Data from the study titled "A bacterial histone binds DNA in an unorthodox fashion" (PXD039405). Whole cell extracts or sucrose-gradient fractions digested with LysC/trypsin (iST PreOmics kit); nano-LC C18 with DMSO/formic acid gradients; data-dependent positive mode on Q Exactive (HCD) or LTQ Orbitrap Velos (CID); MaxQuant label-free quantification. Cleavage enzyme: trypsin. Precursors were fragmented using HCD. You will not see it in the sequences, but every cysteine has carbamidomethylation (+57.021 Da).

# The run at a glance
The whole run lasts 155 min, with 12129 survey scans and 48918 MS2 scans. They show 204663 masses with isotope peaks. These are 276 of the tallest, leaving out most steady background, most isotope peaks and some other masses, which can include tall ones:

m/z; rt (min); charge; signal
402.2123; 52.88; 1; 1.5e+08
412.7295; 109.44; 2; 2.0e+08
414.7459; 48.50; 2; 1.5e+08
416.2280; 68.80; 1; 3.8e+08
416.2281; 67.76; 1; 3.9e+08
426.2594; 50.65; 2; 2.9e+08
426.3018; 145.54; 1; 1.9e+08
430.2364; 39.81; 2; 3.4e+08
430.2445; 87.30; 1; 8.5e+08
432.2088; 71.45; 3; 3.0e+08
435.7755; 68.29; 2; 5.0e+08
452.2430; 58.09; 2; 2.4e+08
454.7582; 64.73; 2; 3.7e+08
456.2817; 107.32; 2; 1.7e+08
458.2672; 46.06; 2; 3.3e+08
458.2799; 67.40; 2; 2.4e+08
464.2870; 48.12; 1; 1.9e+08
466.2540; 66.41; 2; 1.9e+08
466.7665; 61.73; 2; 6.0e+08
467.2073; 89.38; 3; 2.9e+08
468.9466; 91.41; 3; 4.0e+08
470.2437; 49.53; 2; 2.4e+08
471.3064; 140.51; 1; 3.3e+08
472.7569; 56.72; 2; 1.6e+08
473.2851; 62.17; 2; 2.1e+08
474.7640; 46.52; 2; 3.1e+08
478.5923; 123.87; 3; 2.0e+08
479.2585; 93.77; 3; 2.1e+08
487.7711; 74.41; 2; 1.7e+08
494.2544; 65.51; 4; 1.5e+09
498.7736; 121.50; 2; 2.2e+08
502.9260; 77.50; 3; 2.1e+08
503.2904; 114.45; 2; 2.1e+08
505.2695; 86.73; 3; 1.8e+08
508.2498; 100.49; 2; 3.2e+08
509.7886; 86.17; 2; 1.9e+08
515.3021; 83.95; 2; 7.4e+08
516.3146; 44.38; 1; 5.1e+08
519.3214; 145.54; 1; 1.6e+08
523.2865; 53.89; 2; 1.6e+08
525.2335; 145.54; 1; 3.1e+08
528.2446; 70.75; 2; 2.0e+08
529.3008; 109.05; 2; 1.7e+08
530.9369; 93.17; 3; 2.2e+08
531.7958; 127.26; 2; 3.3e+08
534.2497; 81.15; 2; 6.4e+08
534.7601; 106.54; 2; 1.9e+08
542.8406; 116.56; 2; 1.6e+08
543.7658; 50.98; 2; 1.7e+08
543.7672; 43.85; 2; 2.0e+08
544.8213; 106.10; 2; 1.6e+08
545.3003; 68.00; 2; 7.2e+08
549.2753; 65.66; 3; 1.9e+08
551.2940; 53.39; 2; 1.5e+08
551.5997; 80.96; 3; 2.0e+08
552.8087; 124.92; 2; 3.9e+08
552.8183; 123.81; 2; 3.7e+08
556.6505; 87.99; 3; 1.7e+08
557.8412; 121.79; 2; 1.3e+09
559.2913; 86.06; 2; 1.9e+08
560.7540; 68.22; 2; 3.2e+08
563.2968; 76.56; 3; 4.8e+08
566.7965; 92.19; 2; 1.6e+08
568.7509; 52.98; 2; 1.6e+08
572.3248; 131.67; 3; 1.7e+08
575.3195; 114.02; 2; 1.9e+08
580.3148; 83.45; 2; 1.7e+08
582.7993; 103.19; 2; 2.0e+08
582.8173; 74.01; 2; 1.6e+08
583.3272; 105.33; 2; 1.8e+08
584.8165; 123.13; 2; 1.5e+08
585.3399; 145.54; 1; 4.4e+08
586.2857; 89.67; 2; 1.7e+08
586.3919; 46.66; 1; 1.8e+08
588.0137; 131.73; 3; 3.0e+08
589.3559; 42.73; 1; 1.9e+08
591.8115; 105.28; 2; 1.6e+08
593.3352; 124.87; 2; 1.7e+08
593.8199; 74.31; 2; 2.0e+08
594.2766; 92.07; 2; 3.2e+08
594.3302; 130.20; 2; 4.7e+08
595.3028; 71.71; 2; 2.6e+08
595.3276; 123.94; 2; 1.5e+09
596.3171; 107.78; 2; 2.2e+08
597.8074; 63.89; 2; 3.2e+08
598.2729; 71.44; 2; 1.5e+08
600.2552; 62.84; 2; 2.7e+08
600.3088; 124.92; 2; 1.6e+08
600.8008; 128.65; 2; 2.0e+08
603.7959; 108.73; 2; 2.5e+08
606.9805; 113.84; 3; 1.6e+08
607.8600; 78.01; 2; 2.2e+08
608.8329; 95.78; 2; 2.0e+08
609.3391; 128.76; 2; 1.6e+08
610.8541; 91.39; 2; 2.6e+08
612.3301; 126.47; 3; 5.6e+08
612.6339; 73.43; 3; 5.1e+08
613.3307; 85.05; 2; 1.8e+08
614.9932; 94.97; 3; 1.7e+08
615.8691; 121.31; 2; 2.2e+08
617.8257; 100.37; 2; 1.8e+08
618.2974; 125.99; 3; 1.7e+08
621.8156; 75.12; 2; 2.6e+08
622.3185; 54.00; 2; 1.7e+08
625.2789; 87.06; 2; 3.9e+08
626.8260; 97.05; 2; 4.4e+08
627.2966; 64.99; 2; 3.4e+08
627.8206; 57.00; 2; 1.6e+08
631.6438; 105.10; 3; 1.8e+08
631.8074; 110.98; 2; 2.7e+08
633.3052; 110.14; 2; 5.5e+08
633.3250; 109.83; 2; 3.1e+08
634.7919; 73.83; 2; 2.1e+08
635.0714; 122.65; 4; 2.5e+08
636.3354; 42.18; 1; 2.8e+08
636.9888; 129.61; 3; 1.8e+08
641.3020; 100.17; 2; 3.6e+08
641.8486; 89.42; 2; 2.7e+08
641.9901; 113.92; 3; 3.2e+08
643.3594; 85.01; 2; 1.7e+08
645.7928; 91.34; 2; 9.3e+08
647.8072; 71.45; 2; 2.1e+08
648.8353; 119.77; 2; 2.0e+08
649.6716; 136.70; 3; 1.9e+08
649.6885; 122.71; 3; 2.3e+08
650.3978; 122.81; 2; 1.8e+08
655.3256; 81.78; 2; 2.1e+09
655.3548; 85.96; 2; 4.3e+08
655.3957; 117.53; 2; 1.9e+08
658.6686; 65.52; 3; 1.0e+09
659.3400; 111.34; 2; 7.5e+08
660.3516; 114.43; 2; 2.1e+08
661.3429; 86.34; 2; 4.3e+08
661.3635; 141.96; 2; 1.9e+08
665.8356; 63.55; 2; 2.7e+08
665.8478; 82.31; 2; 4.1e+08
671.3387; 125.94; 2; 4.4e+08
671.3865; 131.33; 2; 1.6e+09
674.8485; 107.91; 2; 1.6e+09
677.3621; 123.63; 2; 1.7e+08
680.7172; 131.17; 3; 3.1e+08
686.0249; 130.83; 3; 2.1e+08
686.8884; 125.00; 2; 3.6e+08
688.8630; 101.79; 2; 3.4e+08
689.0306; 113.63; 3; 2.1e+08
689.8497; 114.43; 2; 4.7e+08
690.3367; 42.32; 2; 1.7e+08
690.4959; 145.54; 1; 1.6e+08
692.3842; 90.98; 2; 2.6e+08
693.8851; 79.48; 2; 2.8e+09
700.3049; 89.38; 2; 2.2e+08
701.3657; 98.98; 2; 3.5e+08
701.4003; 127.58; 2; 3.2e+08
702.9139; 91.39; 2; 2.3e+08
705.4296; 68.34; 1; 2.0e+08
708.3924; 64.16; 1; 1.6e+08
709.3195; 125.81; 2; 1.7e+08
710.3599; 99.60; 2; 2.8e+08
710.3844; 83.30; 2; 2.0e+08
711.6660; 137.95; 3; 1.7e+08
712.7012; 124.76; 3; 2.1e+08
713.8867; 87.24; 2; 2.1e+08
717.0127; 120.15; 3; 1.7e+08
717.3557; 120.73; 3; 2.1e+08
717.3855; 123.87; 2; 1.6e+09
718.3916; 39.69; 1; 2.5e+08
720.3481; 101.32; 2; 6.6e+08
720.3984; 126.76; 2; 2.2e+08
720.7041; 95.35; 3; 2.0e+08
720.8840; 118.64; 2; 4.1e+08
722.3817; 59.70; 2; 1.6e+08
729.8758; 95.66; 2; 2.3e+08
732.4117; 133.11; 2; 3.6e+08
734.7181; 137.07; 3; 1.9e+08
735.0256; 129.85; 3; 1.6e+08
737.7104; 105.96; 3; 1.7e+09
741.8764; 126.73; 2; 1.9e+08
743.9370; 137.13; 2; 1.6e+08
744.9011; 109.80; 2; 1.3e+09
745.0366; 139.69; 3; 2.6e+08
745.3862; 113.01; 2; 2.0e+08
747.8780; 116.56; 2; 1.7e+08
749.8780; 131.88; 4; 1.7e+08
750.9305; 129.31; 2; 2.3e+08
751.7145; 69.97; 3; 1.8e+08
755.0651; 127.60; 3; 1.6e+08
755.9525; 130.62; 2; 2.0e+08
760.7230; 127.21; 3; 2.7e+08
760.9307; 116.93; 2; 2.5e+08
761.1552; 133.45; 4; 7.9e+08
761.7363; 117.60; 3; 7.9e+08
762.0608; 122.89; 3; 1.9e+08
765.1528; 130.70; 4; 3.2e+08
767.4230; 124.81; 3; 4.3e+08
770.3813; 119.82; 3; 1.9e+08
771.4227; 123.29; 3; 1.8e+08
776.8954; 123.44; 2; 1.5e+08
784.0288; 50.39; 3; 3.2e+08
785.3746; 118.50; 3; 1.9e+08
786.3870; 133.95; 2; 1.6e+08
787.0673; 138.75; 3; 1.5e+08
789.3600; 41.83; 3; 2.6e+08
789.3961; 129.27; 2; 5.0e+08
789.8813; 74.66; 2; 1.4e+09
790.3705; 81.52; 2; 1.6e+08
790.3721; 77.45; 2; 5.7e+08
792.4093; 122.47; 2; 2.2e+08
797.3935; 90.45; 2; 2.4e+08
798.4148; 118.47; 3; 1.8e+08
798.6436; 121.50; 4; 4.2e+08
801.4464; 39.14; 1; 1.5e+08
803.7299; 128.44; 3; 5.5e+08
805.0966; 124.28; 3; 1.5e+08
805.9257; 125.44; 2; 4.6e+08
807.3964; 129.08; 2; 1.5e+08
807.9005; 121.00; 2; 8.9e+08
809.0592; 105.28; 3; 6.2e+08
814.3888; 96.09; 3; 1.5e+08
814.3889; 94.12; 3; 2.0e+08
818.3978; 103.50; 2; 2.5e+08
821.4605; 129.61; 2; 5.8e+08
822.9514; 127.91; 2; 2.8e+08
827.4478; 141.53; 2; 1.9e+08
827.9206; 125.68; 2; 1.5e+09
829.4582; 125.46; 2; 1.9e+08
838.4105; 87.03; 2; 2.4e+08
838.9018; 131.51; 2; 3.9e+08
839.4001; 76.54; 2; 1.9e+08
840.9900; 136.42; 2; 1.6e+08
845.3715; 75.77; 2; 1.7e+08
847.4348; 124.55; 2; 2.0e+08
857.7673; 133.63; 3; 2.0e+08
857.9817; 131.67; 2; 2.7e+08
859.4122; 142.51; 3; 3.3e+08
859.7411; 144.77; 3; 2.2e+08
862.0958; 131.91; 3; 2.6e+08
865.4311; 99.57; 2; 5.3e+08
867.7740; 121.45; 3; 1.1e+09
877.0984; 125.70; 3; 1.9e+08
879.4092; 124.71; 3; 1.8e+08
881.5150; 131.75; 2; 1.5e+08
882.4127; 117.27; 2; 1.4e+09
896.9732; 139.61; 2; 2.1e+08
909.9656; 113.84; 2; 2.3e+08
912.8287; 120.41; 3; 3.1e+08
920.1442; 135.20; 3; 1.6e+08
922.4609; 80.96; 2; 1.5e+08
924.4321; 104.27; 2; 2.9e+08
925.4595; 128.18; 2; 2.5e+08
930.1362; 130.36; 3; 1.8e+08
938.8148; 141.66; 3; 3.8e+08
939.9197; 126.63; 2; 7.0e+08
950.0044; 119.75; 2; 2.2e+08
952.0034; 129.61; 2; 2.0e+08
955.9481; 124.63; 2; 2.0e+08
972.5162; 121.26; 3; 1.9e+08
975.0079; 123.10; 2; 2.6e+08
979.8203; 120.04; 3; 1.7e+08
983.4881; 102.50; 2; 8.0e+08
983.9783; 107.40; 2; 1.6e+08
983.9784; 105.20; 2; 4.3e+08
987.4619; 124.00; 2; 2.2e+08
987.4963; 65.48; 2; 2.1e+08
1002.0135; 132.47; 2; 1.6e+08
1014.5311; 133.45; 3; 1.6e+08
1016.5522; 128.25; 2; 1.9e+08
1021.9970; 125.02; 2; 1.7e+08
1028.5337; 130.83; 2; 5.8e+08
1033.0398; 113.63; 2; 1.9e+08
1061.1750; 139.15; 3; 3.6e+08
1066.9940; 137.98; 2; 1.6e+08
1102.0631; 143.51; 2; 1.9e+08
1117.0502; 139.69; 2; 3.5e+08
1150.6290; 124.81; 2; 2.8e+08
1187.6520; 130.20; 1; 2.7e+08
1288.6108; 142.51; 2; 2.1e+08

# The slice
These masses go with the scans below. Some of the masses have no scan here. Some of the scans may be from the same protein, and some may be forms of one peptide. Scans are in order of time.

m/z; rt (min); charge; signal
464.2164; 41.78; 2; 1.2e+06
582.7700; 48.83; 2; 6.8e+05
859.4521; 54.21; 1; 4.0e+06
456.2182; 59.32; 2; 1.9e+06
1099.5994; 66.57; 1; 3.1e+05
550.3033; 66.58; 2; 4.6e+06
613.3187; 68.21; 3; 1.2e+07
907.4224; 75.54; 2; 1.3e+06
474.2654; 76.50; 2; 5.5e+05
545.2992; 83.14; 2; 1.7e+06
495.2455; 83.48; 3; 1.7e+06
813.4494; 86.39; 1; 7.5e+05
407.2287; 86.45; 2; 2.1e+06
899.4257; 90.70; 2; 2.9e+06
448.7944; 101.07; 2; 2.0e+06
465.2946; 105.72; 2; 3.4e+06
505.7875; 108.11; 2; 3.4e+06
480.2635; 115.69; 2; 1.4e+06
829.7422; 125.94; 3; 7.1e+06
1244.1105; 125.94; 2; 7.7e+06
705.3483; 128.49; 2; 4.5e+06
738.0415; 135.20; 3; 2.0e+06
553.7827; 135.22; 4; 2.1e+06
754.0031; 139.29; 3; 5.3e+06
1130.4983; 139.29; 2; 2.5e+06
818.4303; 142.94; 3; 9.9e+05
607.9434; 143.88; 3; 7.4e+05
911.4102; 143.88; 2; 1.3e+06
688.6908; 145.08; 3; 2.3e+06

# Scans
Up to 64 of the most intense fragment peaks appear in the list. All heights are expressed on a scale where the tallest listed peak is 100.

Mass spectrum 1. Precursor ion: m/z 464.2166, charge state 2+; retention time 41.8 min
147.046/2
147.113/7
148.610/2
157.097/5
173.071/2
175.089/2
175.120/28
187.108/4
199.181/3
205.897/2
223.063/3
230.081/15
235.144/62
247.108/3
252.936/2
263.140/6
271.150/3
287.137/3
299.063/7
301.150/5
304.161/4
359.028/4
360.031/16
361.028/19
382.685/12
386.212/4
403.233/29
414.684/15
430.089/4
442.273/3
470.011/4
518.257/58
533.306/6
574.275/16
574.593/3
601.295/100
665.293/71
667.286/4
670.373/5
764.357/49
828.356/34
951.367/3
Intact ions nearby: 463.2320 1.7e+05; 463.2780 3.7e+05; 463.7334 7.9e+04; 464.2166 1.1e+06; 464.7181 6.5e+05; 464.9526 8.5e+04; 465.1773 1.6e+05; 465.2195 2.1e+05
Shortlist: {"VYM[+15.9949]DVER": "99%"}
From: Phosphoenolpyruvate synthase (ppsA, Q6MIK2)
Fragment assignments:
y1 175.120
y2 304.161
y3 403.233
y4 518.257
y5 665.293
y6 828.356
y6++ 414.684
b2 263.140
y2-NH3 287.137
y5-CH4SO 601.295
y6-CH4SO 764.357
y6-CH4SO++ 382.685
a2 235.144

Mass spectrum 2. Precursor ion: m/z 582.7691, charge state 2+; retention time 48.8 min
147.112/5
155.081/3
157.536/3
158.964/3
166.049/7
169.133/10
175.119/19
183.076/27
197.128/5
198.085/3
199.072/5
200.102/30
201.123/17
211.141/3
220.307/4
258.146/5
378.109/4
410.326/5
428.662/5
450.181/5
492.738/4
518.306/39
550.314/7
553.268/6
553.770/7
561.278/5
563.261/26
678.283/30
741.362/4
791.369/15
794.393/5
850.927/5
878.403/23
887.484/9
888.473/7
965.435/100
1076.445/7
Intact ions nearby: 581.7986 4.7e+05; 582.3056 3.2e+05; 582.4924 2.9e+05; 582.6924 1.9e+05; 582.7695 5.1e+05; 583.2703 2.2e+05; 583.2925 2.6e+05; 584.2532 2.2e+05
Shortlist: {"AQSSLDECVR": "99%"}
From: histidine kinase (Bd3367, Q6MI13)
Fragment assignments:
y1 175.119
y4 563.261
y5 678.283
y6 791.369
y7 878.403
y8 965.435
b2 200.102
b2-NH3 183.076
SL internal 201.123

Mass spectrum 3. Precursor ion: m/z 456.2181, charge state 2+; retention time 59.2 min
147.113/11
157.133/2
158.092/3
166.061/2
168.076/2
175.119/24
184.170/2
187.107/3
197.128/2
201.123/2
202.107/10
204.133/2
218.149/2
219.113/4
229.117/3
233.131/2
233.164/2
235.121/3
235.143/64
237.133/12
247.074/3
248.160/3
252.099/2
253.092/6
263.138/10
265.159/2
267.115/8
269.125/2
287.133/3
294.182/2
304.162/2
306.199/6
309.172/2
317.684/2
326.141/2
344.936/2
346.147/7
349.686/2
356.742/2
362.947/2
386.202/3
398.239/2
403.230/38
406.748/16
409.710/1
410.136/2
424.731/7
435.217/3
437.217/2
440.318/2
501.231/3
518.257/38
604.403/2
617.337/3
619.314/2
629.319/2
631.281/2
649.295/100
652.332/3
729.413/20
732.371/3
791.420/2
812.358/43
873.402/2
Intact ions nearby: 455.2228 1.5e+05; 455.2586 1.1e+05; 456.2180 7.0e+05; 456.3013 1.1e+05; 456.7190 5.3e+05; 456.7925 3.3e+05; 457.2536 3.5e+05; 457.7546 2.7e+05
Compared with scan 1, this peptide measures about 16.00 Da lighter. Shared peaks include that scan's b2, y1, y2, y3 and y4. Moved by the same mass: scan 1's y5 to 649.295, y6 to 812.358.
Shortlist: {"VYMDVER": "99%"}
From: Phosphoenolpyruvate synthase (ppsA, Q6MIK2)
Fragment assignments:
y1 175.119
y2 304.162
y3 403.230
y4 518.257
y5 649.295
y6 812.358
b2 263.138
y1-NH3 158.092
y2-NH3 287.133
y3-NH3 386.202
y4-NH3 501.231
y5-H2O 631.281
a2 235.143
VE-CO internal 201.123
VE internal 229.117
MD internal 247.074
YMD internal 410.136

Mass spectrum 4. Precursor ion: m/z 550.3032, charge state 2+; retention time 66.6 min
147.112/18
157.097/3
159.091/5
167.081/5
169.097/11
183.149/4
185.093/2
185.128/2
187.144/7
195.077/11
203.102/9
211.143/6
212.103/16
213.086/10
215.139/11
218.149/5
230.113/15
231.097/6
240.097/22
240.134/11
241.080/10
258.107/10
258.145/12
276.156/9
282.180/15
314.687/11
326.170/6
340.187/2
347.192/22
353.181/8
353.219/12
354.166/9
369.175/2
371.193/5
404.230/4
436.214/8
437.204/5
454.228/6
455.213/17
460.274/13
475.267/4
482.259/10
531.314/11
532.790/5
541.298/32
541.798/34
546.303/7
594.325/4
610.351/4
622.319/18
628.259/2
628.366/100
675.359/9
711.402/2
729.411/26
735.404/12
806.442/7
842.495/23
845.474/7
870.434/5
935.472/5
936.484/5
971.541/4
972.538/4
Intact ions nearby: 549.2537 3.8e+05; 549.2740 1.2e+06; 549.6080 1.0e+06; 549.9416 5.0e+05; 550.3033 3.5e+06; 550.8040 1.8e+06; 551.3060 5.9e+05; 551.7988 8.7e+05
Shortlist: {"QELTPALAEK": "99%"}
From: Phosphoenolpyruvate synthase (ppsA, Q6MIK2)
Fragment assignments:
y1 147.112
y2 276.156
y3 347.192
y4 460.274
y5 531.314
y6 628.366
y6++ 314.687
y7 729.411
y8 842.495
y9 971.541
b2 258.107
b3 371.193
y2-H2O 258.145
y6-H2O 610.351
y7-H2O 711.402
b2-H2O 240.097
b2-NH3 241.080
b3-H2O 353.181
b3-NH3 354.166
b4-H2O 454.228
b4-NH3 455.213
b6-H2O 622.319
b7-H2O 735.404
b8-H2O 806.442
b9-H2O 935.472
a2 230.113
precursor-H2O++ 541.298
PA internal 169.097
AL internal 185.128
LT-CO internal 187.144
LT internal 215.139
PAL internal 282.180
PALA internal 353.219
PALAE internal 482.259
precursor-H2O++ 13C 541.798
b9-H2O 13C 936.484
y9 13C 972.538

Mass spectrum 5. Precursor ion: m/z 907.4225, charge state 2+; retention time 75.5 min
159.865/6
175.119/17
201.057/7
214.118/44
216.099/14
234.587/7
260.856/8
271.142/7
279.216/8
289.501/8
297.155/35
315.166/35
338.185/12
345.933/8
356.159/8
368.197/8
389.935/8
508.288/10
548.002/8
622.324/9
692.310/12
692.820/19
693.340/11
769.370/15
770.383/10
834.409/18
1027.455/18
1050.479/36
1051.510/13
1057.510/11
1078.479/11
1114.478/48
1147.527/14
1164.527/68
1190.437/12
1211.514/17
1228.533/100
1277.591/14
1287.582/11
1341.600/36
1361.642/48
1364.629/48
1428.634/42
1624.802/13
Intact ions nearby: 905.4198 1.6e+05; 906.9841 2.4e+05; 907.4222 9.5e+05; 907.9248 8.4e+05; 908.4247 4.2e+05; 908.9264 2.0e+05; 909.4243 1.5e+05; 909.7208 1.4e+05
Shortlist: {"VNTASLNSEEM[+15.9949]NGLYR": "99%"}
From: Phosphoenolpyruvate synthase (ppsA, Q6MIK2)
Fragment assignments:
y1 175.119
y2 338.185
y4 508.288
y5 622.324
y6 769.370
y8 1027.455
y9 1114.478
y10 1228.533
y11 1341.600
y12 1428.634
b2 214.118
b3 315.166
y7-CH4SO 834.409
y9-CH4SO 1050.479
y10-CH4SO 1164.527
y10-NH3 1211.514
b3-H2O 297.155
b4-H2O 368.197
NT internal 216.099

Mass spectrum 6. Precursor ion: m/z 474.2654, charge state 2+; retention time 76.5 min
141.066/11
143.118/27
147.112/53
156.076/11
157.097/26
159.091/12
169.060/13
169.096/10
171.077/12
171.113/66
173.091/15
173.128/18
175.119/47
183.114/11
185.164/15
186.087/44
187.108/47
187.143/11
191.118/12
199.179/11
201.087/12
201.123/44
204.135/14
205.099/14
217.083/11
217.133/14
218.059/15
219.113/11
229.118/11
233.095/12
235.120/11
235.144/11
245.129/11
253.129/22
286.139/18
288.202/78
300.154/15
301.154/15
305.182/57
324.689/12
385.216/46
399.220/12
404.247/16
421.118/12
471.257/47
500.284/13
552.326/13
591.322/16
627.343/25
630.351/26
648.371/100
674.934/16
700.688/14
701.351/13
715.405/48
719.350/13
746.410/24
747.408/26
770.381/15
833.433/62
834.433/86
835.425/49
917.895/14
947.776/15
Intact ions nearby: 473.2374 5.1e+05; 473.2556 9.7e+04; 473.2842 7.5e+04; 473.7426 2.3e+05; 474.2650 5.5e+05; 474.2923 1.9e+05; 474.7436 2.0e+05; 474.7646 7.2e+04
Shortlist: {"LGEPFVTGK": "99%"}
From: histidine kinase (Bd3367, Q6MI13)
Fragment assignments:
y1 147.112
y2 204.135
y3 305.182
y4 404.247
y6 648.371
y6++ 324.689
y8 834.433
b2 171.113
b3 300.154
y2-NH3 187.108
a2 143.118

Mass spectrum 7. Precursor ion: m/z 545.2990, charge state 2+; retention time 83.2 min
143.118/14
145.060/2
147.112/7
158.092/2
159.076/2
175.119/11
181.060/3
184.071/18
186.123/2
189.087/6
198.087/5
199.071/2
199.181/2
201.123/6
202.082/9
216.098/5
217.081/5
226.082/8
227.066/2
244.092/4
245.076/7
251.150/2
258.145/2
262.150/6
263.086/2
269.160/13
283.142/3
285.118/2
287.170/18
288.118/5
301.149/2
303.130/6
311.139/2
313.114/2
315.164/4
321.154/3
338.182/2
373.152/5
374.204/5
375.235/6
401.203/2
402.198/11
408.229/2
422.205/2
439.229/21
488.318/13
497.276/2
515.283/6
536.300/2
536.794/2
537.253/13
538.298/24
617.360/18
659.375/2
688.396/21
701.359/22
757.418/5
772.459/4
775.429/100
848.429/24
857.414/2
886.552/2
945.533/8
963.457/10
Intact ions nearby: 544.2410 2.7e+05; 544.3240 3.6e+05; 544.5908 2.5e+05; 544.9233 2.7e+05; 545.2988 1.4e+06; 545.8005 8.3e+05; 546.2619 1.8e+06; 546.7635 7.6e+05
Shortlist: {"GSGISAEILSR": "99%"}
From: histidine kinase (Bd3367, Q6MI13)
Fragment assignments:
y1 175.119
y2 262.150
y3 375.235
y4 488.318
y5 617.360
y6 688.396
y7 775.429
y9 945.533
b2 145.060
b3 202.082
b4 315.164
b5 402.198
y1-NH3 158.092
y7-H2O 757.418
b3-H2O 184.071
a4 287.170
a5 374.204
SA internal 159.076
IS internal 201.123
SGI internal 258.145
SAE internal 288.118
ISAE internal 401.203
Apparently also in the isolation window: QDFYVTYR, charge 2, m/z 546.26; its peaks: b2 244.092, y2 338.182, y3 439.229, y4 538.298, y5 701.359, y6 848.429, y7 963.457

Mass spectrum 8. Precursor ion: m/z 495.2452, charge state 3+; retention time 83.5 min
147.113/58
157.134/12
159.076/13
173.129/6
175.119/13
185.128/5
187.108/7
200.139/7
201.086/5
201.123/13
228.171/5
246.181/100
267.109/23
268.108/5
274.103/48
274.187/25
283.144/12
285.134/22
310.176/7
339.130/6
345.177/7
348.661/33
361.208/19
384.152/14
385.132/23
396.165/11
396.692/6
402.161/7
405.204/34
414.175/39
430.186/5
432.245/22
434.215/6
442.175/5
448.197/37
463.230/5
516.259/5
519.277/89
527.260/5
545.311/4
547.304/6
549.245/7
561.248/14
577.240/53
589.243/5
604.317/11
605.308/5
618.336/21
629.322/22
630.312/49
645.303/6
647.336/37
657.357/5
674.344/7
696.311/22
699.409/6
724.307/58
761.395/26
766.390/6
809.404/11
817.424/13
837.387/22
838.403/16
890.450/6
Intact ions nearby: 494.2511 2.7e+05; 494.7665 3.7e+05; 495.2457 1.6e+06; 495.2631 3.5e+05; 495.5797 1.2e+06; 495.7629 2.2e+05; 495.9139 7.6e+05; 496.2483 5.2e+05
Shortlist: {"YFHEFLQSADVK": "99%"}
From: Phosphoenolpyruvate synthase (ppsA, Q6MIK2)
Fragment assignments:
y1 147.113
y2 246.181
y3 361.208
y4 432.245
y5 519.277
y6 647.336
b3 448.197
b4 577.240
b5 724.307
b6 837.387
y2-H2O 228.171
y6-H2O 629.322
y6-NH3 630.312
b3-H2O 430.186
a2 283.144
a4 549.245
a5 696.311
SA internal 159.076
HE internal 267.109
SAD internal 274.103
FH internal 285.134
FHE-H2O internal 396.165
QSAD internal 402.161
FHE internal 414.175
HEFL internal 527.260
FHEF internal 561.248

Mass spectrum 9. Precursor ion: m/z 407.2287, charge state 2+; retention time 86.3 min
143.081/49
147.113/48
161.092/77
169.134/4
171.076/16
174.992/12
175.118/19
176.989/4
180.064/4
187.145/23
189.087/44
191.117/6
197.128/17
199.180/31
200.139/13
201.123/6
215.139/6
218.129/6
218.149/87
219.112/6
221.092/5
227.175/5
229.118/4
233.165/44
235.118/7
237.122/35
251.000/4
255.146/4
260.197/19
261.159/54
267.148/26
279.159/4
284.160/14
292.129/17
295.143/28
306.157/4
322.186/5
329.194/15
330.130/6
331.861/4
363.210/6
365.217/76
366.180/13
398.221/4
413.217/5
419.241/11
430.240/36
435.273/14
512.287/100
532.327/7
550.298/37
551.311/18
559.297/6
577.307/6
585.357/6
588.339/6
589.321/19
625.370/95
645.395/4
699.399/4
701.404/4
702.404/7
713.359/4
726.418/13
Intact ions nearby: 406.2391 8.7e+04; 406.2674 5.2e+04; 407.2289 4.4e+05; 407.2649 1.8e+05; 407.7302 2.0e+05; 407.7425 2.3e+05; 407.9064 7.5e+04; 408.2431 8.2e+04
Shortlist: {"STLFFAK": "99%"}
From: Phosphoenolpyruvate synthase (ppsA, Q6MIK2)
Fragment assignments:
y1 147.113
y2 218.149
y3 365.217
y4 512.287
y5 625.370
y6 726.418
b2 189.087
y2-H2O 200.139
y2-NH3 201.123
b2-H2O 171.076
b3-H2O 284.160
a2 161.092
precursor-H2O++ 398.221
TL-CO internal 187.145
FA-CO internal 191.117
TL-H2O internal 197.128
TL internal 215.139
FA internal 219.112
LF-CO internal 233.165
LF internal 261.159
FF-CO internal 267.148
FF internal 295.143
FFA internal 366.180

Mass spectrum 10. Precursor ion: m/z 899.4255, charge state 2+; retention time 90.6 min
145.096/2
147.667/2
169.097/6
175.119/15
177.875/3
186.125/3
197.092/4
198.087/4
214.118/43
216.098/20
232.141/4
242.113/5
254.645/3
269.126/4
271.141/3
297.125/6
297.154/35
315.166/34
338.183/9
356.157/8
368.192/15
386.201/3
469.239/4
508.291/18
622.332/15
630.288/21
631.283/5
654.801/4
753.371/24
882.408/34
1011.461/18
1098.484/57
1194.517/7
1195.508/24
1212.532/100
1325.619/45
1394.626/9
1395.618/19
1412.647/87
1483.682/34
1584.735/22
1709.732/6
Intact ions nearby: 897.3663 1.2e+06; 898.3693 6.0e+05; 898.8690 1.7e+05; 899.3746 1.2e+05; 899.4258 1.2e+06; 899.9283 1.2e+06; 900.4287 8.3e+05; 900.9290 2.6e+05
Against scan 5, this peptide measures about 15.99 Da lighter. The peaks in common include that scan's b2, b3, y1, y2, y4 and y5. Moved by the same mass: that scan's y6 to 753.371, y8 to 1011.461, y9 to 1098.484, y10 to 1212.532, y11 to 1325.619.
Shortlist: {"VNTASLNSEEMNGLYR": "99%"}
From: Phosphoenolpyruvate synthase (ppsA, Q6MIK2)
Fragment assignments:
y1 175.119
y2 338.183
y4 508.291
y5 622.332
y6 753.371
y7 882.408
y8 1011.461
y9 1098.484
y10 1212.532
y11 1325.619
y12 1412.647
y13 1483.682
y14 1584.735
b2 214.118
b3 315.166
b4 386.201
y10-H2O 1194.517
y10-NH3 1195.508
y11-NH3++ 654.801
y12-H2O 1394.626
y12-NH3 1395.618
b2-NH3 197.092
b3-H2O 297.154
b4-H2O 368.192
a2 186.125
NT-H2O internal 198.087
NT internal 216.098

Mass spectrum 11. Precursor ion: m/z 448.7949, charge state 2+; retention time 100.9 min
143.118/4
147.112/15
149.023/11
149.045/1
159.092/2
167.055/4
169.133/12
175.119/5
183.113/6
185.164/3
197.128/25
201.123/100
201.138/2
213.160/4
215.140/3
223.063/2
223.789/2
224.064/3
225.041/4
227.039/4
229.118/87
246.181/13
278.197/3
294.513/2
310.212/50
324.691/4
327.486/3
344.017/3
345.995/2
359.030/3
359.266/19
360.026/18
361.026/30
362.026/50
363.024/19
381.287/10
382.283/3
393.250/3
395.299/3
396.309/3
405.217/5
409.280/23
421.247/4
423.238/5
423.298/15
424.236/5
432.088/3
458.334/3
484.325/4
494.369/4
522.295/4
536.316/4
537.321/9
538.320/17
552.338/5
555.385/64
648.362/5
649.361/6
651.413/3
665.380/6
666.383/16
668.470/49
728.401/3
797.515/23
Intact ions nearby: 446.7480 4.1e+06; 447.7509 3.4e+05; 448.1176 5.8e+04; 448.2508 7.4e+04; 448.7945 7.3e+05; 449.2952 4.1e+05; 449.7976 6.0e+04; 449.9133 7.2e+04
Shortlist: {"VELPVLVK": "99%"}
From: histidine kinase (Bd3367, Q6MI13)
Fragment assignments:
y1 147.112
y2 246.181
y3 359.266
y4 458.334
y5 555.385
y5++ 278.197
y6 668.470
y7 797.515
b2 229.118
b5 538.320
b6 651.413
b4-H2O 421.247
a2 201.123
PV-CO internal 169.133
VL-CO internal 185.164
PV internal 197.128
VL internal 213.160
LPV internal 310.212
PVLV internal 409.280
LPVL internal 423.298

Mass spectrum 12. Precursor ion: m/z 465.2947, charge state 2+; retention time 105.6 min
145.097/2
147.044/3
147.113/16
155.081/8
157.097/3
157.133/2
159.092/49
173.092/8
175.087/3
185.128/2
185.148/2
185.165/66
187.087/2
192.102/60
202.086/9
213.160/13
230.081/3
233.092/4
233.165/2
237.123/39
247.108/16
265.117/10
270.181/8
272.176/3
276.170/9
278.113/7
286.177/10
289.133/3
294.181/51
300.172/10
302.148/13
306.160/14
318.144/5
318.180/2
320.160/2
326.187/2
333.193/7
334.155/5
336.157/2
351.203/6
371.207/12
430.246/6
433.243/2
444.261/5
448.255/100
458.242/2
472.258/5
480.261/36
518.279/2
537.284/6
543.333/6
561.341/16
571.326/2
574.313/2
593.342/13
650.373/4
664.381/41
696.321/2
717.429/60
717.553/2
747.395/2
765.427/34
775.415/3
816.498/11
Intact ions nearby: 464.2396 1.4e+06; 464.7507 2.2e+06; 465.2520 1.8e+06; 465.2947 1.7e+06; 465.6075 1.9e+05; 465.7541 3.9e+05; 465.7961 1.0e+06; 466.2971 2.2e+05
Shortlist: {"LVGVLPGFK": "99%"}
From: Phosphoenolpyruvate synthase (ppsA, Q6MIK2)
Fragment assignments:
y1 147.113
y2 294.181
y3 351.203
y4 448.255
y5 561.341
y7 717.429
y8 816.498
b2 213.160
b3 270.181
y2-H2O 276.170
y3-H2O 333.193
y4-H2O 430.246
a2 185.165
PG internal 155.081
VG internal 157.097
PGF internal 302.148
Apparently also in the isolation window: YTALWFK, charge 2, m/z 464.75; its peaks: b2 265.117, b3 336.157, y3 480.261, y4 593.342, y5 664.381, y6 765.427

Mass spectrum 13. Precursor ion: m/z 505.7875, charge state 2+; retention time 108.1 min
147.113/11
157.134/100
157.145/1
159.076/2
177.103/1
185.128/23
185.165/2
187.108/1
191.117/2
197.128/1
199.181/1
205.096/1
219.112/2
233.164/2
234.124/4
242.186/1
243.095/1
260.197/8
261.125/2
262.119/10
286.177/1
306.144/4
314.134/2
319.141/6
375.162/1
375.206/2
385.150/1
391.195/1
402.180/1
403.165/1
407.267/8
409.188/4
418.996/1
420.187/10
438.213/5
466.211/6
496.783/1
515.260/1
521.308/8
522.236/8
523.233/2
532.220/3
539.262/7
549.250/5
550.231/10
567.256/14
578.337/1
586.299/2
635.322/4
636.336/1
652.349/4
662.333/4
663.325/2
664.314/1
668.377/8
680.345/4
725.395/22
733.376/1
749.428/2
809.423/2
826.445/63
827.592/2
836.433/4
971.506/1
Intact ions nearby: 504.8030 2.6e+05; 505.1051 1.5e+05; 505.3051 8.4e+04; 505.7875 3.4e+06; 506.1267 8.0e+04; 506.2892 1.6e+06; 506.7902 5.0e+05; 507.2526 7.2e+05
Shortlist: {"AITGFNFIK": "99%"}
From: Phosphoenolpyruvate synthase (ppsA, Q6MIK2)
Fragment assignments:
y1 147.113
y2 260.197
y3 407.267
y4 521.308
y5 668.377
y6 725.395
y7 826.445
b2 185.128
b3 286.177
y2-H2O 242.186
y7-NH3 809.423
b6-H2O 586.299
a2 157.134
precursor-H2O++ 496.783
TG internal 159.076
GF-CO internal 177.103
GF internal 205.096
FN-CO internal 234.124
FN internal 262.119
TGF internal 306.144
GFN internal 319.141
NFI internal 375.206
FNF internal 409.188
TGFN internal 420.187
GFNF internal 466.211

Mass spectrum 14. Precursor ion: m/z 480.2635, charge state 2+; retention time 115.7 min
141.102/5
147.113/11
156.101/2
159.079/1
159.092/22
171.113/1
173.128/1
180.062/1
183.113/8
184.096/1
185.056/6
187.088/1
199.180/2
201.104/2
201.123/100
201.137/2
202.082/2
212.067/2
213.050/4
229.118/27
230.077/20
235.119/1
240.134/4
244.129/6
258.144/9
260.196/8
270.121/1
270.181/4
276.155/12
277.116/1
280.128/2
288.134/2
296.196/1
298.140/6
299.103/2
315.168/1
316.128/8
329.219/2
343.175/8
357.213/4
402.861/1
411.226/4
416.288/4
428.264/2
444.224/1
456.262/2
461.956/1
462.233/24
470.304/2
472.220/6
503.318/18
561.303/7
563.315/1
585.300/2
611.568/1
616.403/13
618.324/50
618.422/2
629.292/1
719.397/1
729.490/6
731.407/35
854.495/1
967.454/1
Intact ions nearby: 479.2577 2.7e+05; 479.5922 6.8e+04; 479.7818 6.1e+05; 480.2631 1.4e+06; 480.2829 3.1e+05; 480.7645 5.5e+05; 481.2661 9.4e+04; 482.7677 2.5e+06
Shortlist: {"DLIGVWEK": "99%"}
From: histidine kinase (Bd3367, Q6MI13)
Fragment assignments:
y1 147.113
y2 276.155
y3 462.233
y4 561.303
y5 618.324
y6 731.407
b2 229.118
y2-H2O 258.144
y3-H2O 444.224
a2 201.123
IG internal 171.113
IGV internal 270.181
WE-CO internal 288.134
WE internal 316.128
GVW internal 343.175
IGVW internal 456.262
GVWE internal 472.220
W immonium 159.092
Apparently also in the isolation window: DNLLSGVLK, charge 2, m/z 479.78; its peaks: b2 230.077, y2 260.196, y4 416.288, y5 503.318, y6 616.403, y7 729.490

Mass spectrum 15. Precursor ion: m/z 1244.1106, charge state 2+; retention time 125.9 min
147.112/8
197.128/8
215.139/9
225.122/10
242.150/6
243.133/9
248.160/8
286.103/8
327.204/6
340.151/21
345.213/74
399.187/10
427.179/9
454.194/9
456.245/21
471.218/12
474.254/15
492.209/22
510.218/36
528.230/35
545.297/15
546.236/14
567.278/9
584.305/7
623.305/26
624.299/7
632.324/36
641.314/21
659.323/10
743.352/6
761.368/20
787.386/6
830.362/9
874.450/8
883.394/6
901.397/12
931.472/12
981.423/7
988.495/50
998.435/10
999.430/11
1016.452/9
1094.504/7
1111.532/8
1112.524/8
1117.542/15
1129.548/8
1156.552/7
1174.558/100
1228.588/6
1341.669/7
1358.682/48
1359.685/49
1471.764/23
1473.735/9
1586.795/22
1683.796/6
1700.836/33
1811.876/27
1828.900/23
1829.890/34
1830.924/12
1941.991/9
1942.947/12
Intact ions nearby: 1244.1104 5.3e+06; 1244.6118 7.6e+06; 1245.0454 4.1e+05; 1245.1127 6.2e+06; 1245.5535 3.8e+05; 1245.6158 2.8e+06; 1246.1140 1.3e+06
Shortlist: {"ELDSTIQNDLLAGEGGLESAEPTK": "99%"}
From: Phosphoenolpyruvate synthase (ppsA, Q6MIK2)
Fragment assignments:
y1 147.112
y2 248.160
y3 345.213
y4 474.254
y5 545.297
y6 632.324
y7 761.368
y8 874.450
y9 931.472
y10 988.495
y11 1117.542
y12 1174.558
y13++ 623.305
y14 1358.682
y15 1471.764
y16 1586.795
y17 1700.836
y18 1828.900
y19 1941.991
b2 243.133
b5 546.236
b6 659.323
b7 787.386
b9 1016.452
b10 1129.548
b19 1942.947
y3-H2O 327.204
y4-H2O 456.245
y7-H2O 743.352
y12-H2O 1156.552
y13-NH3 1228.588
y14-NH3 1341.669
y17-NH3 1683.796
y18-NH3 1811.876
b2-H2O 225.122
b3-H2O 340.151
b4-H2O 427.179
b5-H2O 528.230
b6-H2O 641.314
b9-H2O 998.435
b9-NH3 999.430
b10-H2O 1111.532
b10-NH3 1112.524
a2 215.139
IQ internal 242.150
AEPT internal 399.187
IQND internal 471.218
y14 13C 1359.685
y18 13C 1829.890

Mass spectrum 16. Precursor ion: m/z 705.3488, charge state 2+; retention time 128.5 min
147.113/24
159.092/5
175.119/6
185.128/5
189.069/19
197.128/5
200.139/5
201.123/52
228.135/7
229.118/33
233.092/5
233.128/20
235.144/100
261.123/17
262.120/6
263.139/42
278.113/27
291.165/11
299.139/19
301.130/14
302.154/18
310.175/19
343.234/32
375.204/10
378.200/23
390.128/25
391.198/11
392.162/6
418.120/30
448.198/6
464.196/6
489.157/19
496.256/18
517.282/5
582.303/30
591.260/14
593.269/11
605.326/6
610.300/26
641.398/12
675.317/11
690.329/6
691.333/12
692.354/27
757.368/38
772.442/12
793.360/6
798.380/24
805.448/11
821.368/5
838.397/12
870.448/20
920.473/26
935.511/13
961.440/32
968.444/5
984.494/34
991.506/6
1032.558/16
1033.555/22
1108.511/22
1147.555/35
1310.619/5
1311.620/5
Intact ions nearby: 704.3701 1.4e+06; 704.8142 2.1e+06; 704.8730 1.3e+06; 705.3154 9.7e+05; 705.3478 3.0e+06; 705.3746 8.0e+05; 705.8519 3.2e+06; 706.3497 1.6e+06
Shortlist: {"VYYNLFNWYK": "99%"}
From: Phosphoenolpyruvate synthase (ppsA, Q6MIK2)
Fragment assignments:
y1 147.113
y2 310.175
y3 496.256
y4 610.300
y5 757.368
y6 870.448
y7 984.494
y8 1147.555
y9 1310.619
b2 263.139
y4-NH3 593.269
a2 235.144
NLF internal 375.204
YNL internal 391.198
FNW internal 448.198
NWY internal 464.196
W immonium 159.092
y9 13C 1311.620
Apparently also in the isolation window: DLFPYMAGAVPVK, charge 2, m/z 704.37; its peaks: b2 229.118, y3 343.234, y7 641.398, y8 772.442, y10 1032.558

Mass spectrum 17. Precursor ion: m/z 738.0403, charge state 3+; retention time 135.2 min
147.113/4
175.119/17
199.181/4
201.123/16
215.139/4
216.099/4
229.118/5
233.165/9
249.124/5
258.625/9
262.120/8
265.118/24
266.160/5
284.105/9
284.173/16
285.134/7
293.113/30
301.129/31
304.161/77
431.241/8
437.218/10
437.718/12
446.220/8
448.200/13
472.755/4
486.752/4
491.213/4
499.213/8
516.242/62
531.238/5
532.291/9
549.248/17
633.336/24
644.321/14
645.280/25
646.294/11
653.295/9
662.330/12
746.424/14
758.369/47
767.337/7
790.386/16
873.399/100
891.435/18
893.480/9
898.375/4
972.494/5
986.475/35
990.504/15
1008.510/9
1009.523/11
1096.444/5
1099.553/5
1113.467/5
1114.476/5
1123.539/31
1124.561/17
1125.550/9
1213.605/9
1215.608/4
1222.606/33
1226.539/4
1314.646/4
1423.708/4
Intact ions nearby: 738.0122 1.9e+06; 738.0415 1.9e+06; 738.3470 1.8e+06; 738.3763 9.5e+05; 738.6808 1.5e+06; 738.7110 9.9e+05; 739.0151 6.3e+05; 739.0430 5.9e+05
Shortlist: {"YHFTIQTVVDDFLTTFHK": "99%"}
From: Phosphoenolpyruvate synthase (ppsA, Q6MIK2)
Fragment assignments:
y1 147.113
y2 284.173
y3 431.241
y4 532.291
y5 633.336
y6 746.424
y7 893.480
y8 1008.510
y9 1123.539
y10 1222.606
b2 301.129
b3 448.200
b4 549.248
b5 662.330
b6 790.386
b7 891.435
b7++ 446.220
b8 990.504
y2-H2O 266.160
b4-H2O 531.238
b5-H2O 644.321
b7-H2O++ 437.218
b8-H2O 972.494
b8-H2O++ 486.752
DDFL internal 491.213

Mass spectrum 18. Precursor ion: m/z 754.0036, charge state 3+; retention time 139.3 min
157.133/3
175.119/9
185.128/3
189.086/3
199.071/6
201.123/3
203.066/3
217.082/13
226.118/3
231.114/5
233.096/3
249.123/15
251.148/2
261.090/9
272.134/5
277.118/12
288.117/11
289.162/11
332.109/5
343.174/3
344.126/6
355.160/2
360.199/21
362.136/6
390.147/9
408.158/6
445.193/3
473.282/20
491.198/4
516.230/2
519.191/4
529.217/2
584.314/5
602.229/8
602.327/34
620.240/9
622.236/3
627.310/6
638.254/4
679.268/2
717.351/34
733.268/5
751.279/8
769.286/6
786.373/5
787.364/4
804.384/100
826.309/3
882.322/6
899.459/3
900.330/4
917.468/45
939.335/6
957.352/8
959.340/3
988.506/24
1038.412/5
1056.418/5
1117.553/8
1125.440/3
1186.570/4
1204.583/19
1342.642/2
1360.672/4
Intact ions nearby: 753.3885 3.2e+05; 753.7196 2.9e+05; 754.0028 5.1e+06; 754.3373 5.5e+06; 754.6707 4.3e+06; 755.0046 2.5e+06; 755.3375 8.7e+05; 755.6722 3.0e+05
Shortlist: {"EFMETMMGVSEALSDEIANR": "99%"}
From: Phosphoenolpyruvate synthase (ppsA, Q6MIK2)
Fragment assignments:
y1 175.119
y2 289.162
y3 360.199
y4 473.282
y5 602.327
y6 717.351
y7 804.384
y8 917.468
y9 988.506
y10 1117.553
y11 1204.583
y13 1360.672
b2 277.118
b3 408.158
b5 638.254
b6 769.286
b7 900.330
b8 957.352
b9 1056.418
y2-NH3 272.134
y3-NH3 343.174
y5-H2O 584.314
y7-H2O 786.373
y7-NH3 787.364
y8-H2O 899.459
y11-H2O 1186.570
b3-H2O 390.147
b4-H2O 519.191
b5-H2O 620.240
b6-H2O 751.279
b7-H2O 882.322
b8-H2O 939.335
b9-H2O 1038.412
b10-H2O 1125.440
a2 249.123
AL-CO internal 157.133
AL internal 185.128
SE-CO internal 189.086
SE-H2O internal 199.071
LS internal 201.123
SD internal 203.066
SE internal 217.082
TM internal 233.096
ME internal 261.090
SEA internal 288.117
SDE internal 332.109
MET-H2O internal 344.126
MET internal 362.136
LSDE internal 445.193

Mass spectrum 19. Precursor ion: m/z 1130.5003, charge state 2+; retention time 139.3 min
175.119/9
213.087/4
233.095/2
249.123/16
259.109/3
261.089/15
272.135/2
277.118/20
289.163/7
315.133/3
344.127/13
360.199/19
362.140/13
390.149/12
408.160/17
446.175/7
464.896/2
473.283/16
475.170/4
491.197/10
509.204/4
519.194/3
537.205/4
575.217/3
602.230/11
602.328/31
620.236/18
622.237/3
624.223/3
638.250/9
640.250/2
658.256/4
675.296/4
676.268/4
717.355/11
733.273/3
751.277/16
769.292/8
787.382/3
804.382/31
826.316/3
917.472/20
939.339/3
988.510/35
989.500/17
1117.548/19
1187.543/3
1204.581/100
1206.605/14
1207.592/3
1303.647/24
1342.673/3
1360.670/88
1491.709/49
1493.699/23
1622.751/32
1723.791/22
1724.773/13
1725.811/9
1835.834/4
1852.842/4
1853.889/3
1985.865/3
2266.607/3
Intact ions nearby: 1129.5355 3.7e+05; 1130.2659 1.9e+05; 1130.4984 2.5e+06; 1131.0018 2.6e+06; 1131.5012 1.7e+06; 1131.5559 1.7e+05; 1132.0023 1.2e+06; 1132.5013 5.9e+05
Same neutral mass as scan 18, in a different charge state and at about the same time. The peaks in common include scan 18's y5, y6, y7, y8, y9, y10, y11 and y13.
Shortlist: {"EFMETMMGVSEALSDEIANR": "99%"}
From: Phosphoenolpyruvate synthase (ppsA, Q6MIK2)
Fragment assignments:
y1 175.119
y2 289.163
y3 360.199
y4 473.283
y5 602.328
y6 717.355
y7 804.382
y8 917.472
y9 988.510
y10 1117.548
y11 1204.581
y12 1303.647
y13 1360.670
y14 1491.709
y15 1622.751
y16 1723.791
y17 1852.842
b2 277.118
b3 408.160
b4 537.205
b5 638.250
b6 769.292
y2-NH3 272.135
y11-NH3 1187.543
y13-H2O 1342.673
y17-NH3 1835.834
b2-H2O 259.109
b3-H2O 390.149
b4-H2O 519.194
b5-H2O 620.236
b6-H2O 751.277
b8-H2O 939.339
a2 249.123
a4 509.204
TM internal 233.095
ME internal 261.089
MET-H2O internal 344.127
MET internal 362.140

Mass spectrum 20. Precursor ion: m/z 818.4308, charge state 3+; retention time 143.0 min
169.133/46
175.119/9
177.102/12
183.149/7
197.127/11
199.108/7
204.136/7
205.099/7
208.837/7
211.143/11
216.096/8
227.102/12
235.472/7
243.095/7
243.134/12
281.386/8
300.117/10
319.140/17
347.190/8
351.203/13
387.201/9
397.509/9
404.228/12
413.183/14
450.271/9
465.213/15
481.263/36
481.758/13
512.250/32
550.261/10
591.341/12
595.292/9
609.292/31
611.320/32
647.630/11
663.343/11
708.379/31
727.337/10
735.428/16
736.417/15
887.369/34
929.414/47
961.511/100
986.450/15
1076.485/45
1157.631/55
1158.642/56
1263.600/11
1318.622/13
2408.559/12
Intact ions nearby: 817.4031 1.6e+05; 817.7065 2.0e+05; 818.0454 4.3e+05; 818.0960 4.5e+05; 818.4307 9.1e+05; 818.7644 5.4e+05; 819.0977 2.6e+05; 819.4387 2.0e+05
Shortlist: {"GFNLYLMSQAGLPVPEWVVFGK at M+1": "90%"}
From: Phosphoenolpyruvate synthase (ppsA, Q6MIK2)
Fragment assignments:
y2 204.136
y3 351.203
y4 450.271
y6 735.428
y8 961.511
y8++ 481.263
y10 1157.631
b2 205.099
b3 319.140
b5 595.292
b6 708.379
a2 177.102
PEW internal 413.183
VPEW internal 512.250
PEWVV internal 611.320
y10 13C 1158.642

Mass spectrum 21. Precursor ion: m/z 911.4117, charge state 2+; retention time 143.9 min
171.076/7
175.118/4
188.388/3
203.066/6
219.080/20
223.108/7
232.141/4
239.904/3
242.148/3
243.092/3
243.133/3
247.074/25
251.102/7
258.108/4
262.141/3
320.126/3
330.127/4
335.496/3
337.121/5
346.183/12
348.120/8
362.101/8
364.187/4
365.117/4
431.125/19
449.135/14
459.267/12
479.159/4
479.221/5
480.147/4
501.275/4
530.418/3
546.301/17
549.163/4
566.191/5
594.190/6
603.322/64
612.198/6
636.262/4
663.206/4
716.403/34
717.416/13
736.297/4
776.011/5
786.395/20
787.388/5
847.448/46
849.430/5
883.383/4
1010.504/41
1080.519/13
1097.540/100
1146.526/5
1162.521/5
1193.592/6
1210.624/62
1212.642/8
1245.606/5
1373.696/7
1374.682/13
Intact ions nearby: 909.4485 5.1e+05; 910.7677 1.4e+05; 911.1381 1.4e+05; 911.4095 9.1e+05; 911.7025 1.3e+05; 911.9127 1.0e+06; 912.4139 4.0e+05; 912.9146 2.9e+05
Shortlist: {"DMDSYLSYMLGSLNGR": "99%"}
From: Phosphoenolpyruvate synthase (ppsA, Q6MIK2)
Fragment assignments:
y1 175.118
y2 232.141
y3 346.183
y4 459.267
y5 546.301
y6 603.322
y7 716.403
y8 847.448
y9 1010.504
y10 1097.540
y11 1210.624
y12 1373.696
b2 247.074
b3 362.101
b4 449.135
b5 612.198
y10-NH3 1080.519
y11-NH3 1193.592
b4-H2O 431.125
b5-H2O 594.190
a2 219.080
DS internal 203.066
SY-CO internal 223.108
SY internal 251.102
SYL internal 364.187

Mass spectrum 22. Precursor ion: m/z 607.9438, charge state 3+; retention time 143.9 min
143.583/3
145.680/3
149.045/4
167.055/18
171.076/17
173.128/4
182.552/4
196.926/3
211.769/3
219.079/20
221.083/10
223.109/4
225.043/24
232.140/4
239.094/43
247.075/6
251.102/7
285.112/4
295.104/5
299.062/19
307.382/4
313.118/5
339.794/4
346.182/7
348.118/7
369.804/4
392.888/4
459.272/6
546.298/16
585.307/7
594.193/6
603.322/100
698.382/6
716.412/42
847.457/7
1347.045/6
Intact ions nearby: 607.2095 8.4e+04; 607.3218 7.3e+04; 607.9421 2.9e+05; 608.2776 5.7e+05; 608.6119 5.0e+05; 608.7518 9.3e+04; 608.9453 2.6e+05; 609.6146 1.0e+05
The same neutral mass as scan 21, in a different charge state and at about the same time. Shared peaks include that scan's b2, y2, y3, y4, y5, y6, y7 and y8.
Shortlist: {"DMDSYLSYMLGSLNGR": "99%"}
From: Phosphoenolpyruvate synthase (ppsA, Q6MIK2)
Fragment assignments:
y2 232.140
y3 346.182
y4 459.272
y5 546.298
y6 603.322
y7 716.412
y8 847.457
b2 247.075
y6-H2O 585.307
y7-H2O 698.382
b5-H2O 594.193
a2 219.079
SY-CO internal 223.109
SY internal 251.102

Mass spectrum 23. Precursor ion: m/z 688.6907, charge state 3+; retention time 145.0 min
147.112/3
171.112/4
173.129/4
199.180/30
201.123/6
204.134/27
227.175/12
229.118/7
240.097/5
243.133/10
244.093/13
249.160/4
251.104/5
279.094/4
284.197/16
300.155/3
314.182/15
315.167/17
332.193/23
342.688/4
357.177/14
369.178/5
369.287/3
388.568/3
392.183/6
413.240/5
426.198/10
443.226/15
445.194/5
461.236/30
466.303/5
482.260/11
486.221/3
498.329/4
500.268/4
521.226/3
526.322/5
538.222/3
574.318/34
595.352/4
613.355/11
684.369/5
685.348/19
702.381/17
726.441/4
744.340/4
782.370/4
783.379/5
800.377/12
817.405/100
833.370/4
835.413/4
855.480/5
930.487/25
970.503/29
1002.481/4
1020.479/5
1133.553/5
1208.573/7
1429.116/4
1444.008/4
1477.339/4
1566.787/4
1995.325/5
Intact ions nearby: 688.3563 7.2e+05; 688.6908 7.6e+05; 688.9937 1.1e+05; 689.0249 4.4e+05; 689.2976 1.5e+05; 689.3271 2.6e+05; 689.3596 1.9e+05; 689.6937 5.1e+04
Shortlist: {"LLGLESLEDYIDQLEQGK at M+1": "90%"}
From: protein-glutamate O-methyltransferase (cheR, Q6MJE8)
Fragment assignments:
y1 147.112
y2 204.134
y3 332.193
y4 461.236
y5 574.318
y6 702.381
y7 817.405
y8 930.487
y10 1208.573
b2 227.175
b3 284.197
b5 526.322
b6 613.355
b7 726.441
b8 855.480
b9 970.503
y3-H2O 314.182
y3-NH3 315.167
y4-H2O 443.226
y6-H2O 684.369
y6-NH3 685.348
y6-H2O++ 342.688
y7-NH3 800.377
a2 199.180
a5 498.329
LG internal 171.112
SL-CO internal 173.129
SL internal 201.123
ID internal 229.118
LE internal 243.133
DQ internal 244.093
GLE internal 300.155
IDQ internal 357.177
DYI internal 392.183
LGLE internal 413.240
SLED internal 445.194
DQLE internal 486.221
LEDY internal 521.226

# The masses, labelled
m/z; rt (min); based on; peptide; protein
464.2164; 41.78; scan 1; VYM[+15.9949]DVER; ppsA
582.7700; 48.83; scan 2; AQSSLDECVR; histidine kinase (Q6MI13)
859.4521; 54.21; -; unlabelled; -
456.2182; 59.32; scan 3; VYMDVER; ppsA
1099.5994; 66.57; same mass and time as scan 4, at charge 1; QELTPALAEK; ppsA
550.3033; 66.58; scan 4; QELTPALAEK; ppsA
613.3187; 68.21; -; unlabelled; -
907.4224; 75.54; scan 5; VNTASLNSEEM[+15.9949]NGLYR; ppsA
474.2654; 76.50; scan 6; LGEPFVTGK; histidine kinase (Q6MI13)
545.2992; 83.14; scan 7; GSGISAEILSR; histidine kinase (Q6MI13)
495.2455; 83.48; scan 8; YFHEFLQSADVK; ppsA
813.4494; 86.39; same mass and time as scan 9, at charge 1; STLFFAK; ppsA
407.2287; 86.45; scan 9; STLFFAK; ppsA
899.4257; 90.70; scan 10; VNTASLNSEEMNGLYR; ppsA
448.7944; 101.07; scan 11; VELPVLVK; histidine kinase (Q6MI13)
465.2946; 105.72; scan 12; LVGVLPGFK; ppsA
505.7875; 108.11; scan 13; AITGFNFIK; ppsA
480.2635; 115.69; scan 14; DLIGVWEK; histidine kinase (Q6MI13)
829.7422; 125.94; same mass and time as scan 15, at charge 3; ELDSTIQNDLLAGEGGLESAEPTK; ppsA
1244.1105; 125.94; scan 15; ELDSTIQNDLLAGEGGLESAEPTK; ppsA
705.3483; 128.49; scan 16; VYYNLFNWYK; ppsA
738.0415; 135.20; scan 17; YHFTIQTVVDDFLTTFHK; ppsA
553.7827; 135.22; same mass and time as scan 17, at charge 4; YHFTIQTVVDDFLTTFHK; ppsA
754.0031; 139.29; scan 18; EFMETMMGVSEALSDEIANR; ppsA
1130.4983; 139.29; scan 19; EFMETMMGVSEALSDEIANR; ppsA
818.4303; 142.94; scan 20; GFNLYLMSQAGLPVPEWVVFGK at M+1; ppsA
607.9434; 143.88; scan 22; DMDSYLSYMLGSLNGR; ppsA
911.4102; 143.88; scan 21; DMDSYLSYMLGSLNGR; ppsA
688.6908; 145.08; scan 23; LLGLESLEDYIDQLEQGK at M+1; cheR

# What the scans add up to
- Scans 1, 3, 4, 5, 8, 9, 10, 12, 13, 15, 16, 17, 18, 19, 20, 21 and 22: 13 peptides of Phosphoenolpyruvate synthase (ppsA, Q6MIK2). These scans cover residues 7-13, 20-41, 43-54, 67-76, 262-277, 368-402, 406-425, 442-468, 489-495 and 528-551 of its 894 residues.
- Scans 2, 6, 7, 11 and 14: 5 peptides of histidine kinase (Bd3367, Q6MI13). These scans cover residues 234-243, 263-278 and 343-362 of its 406 residues.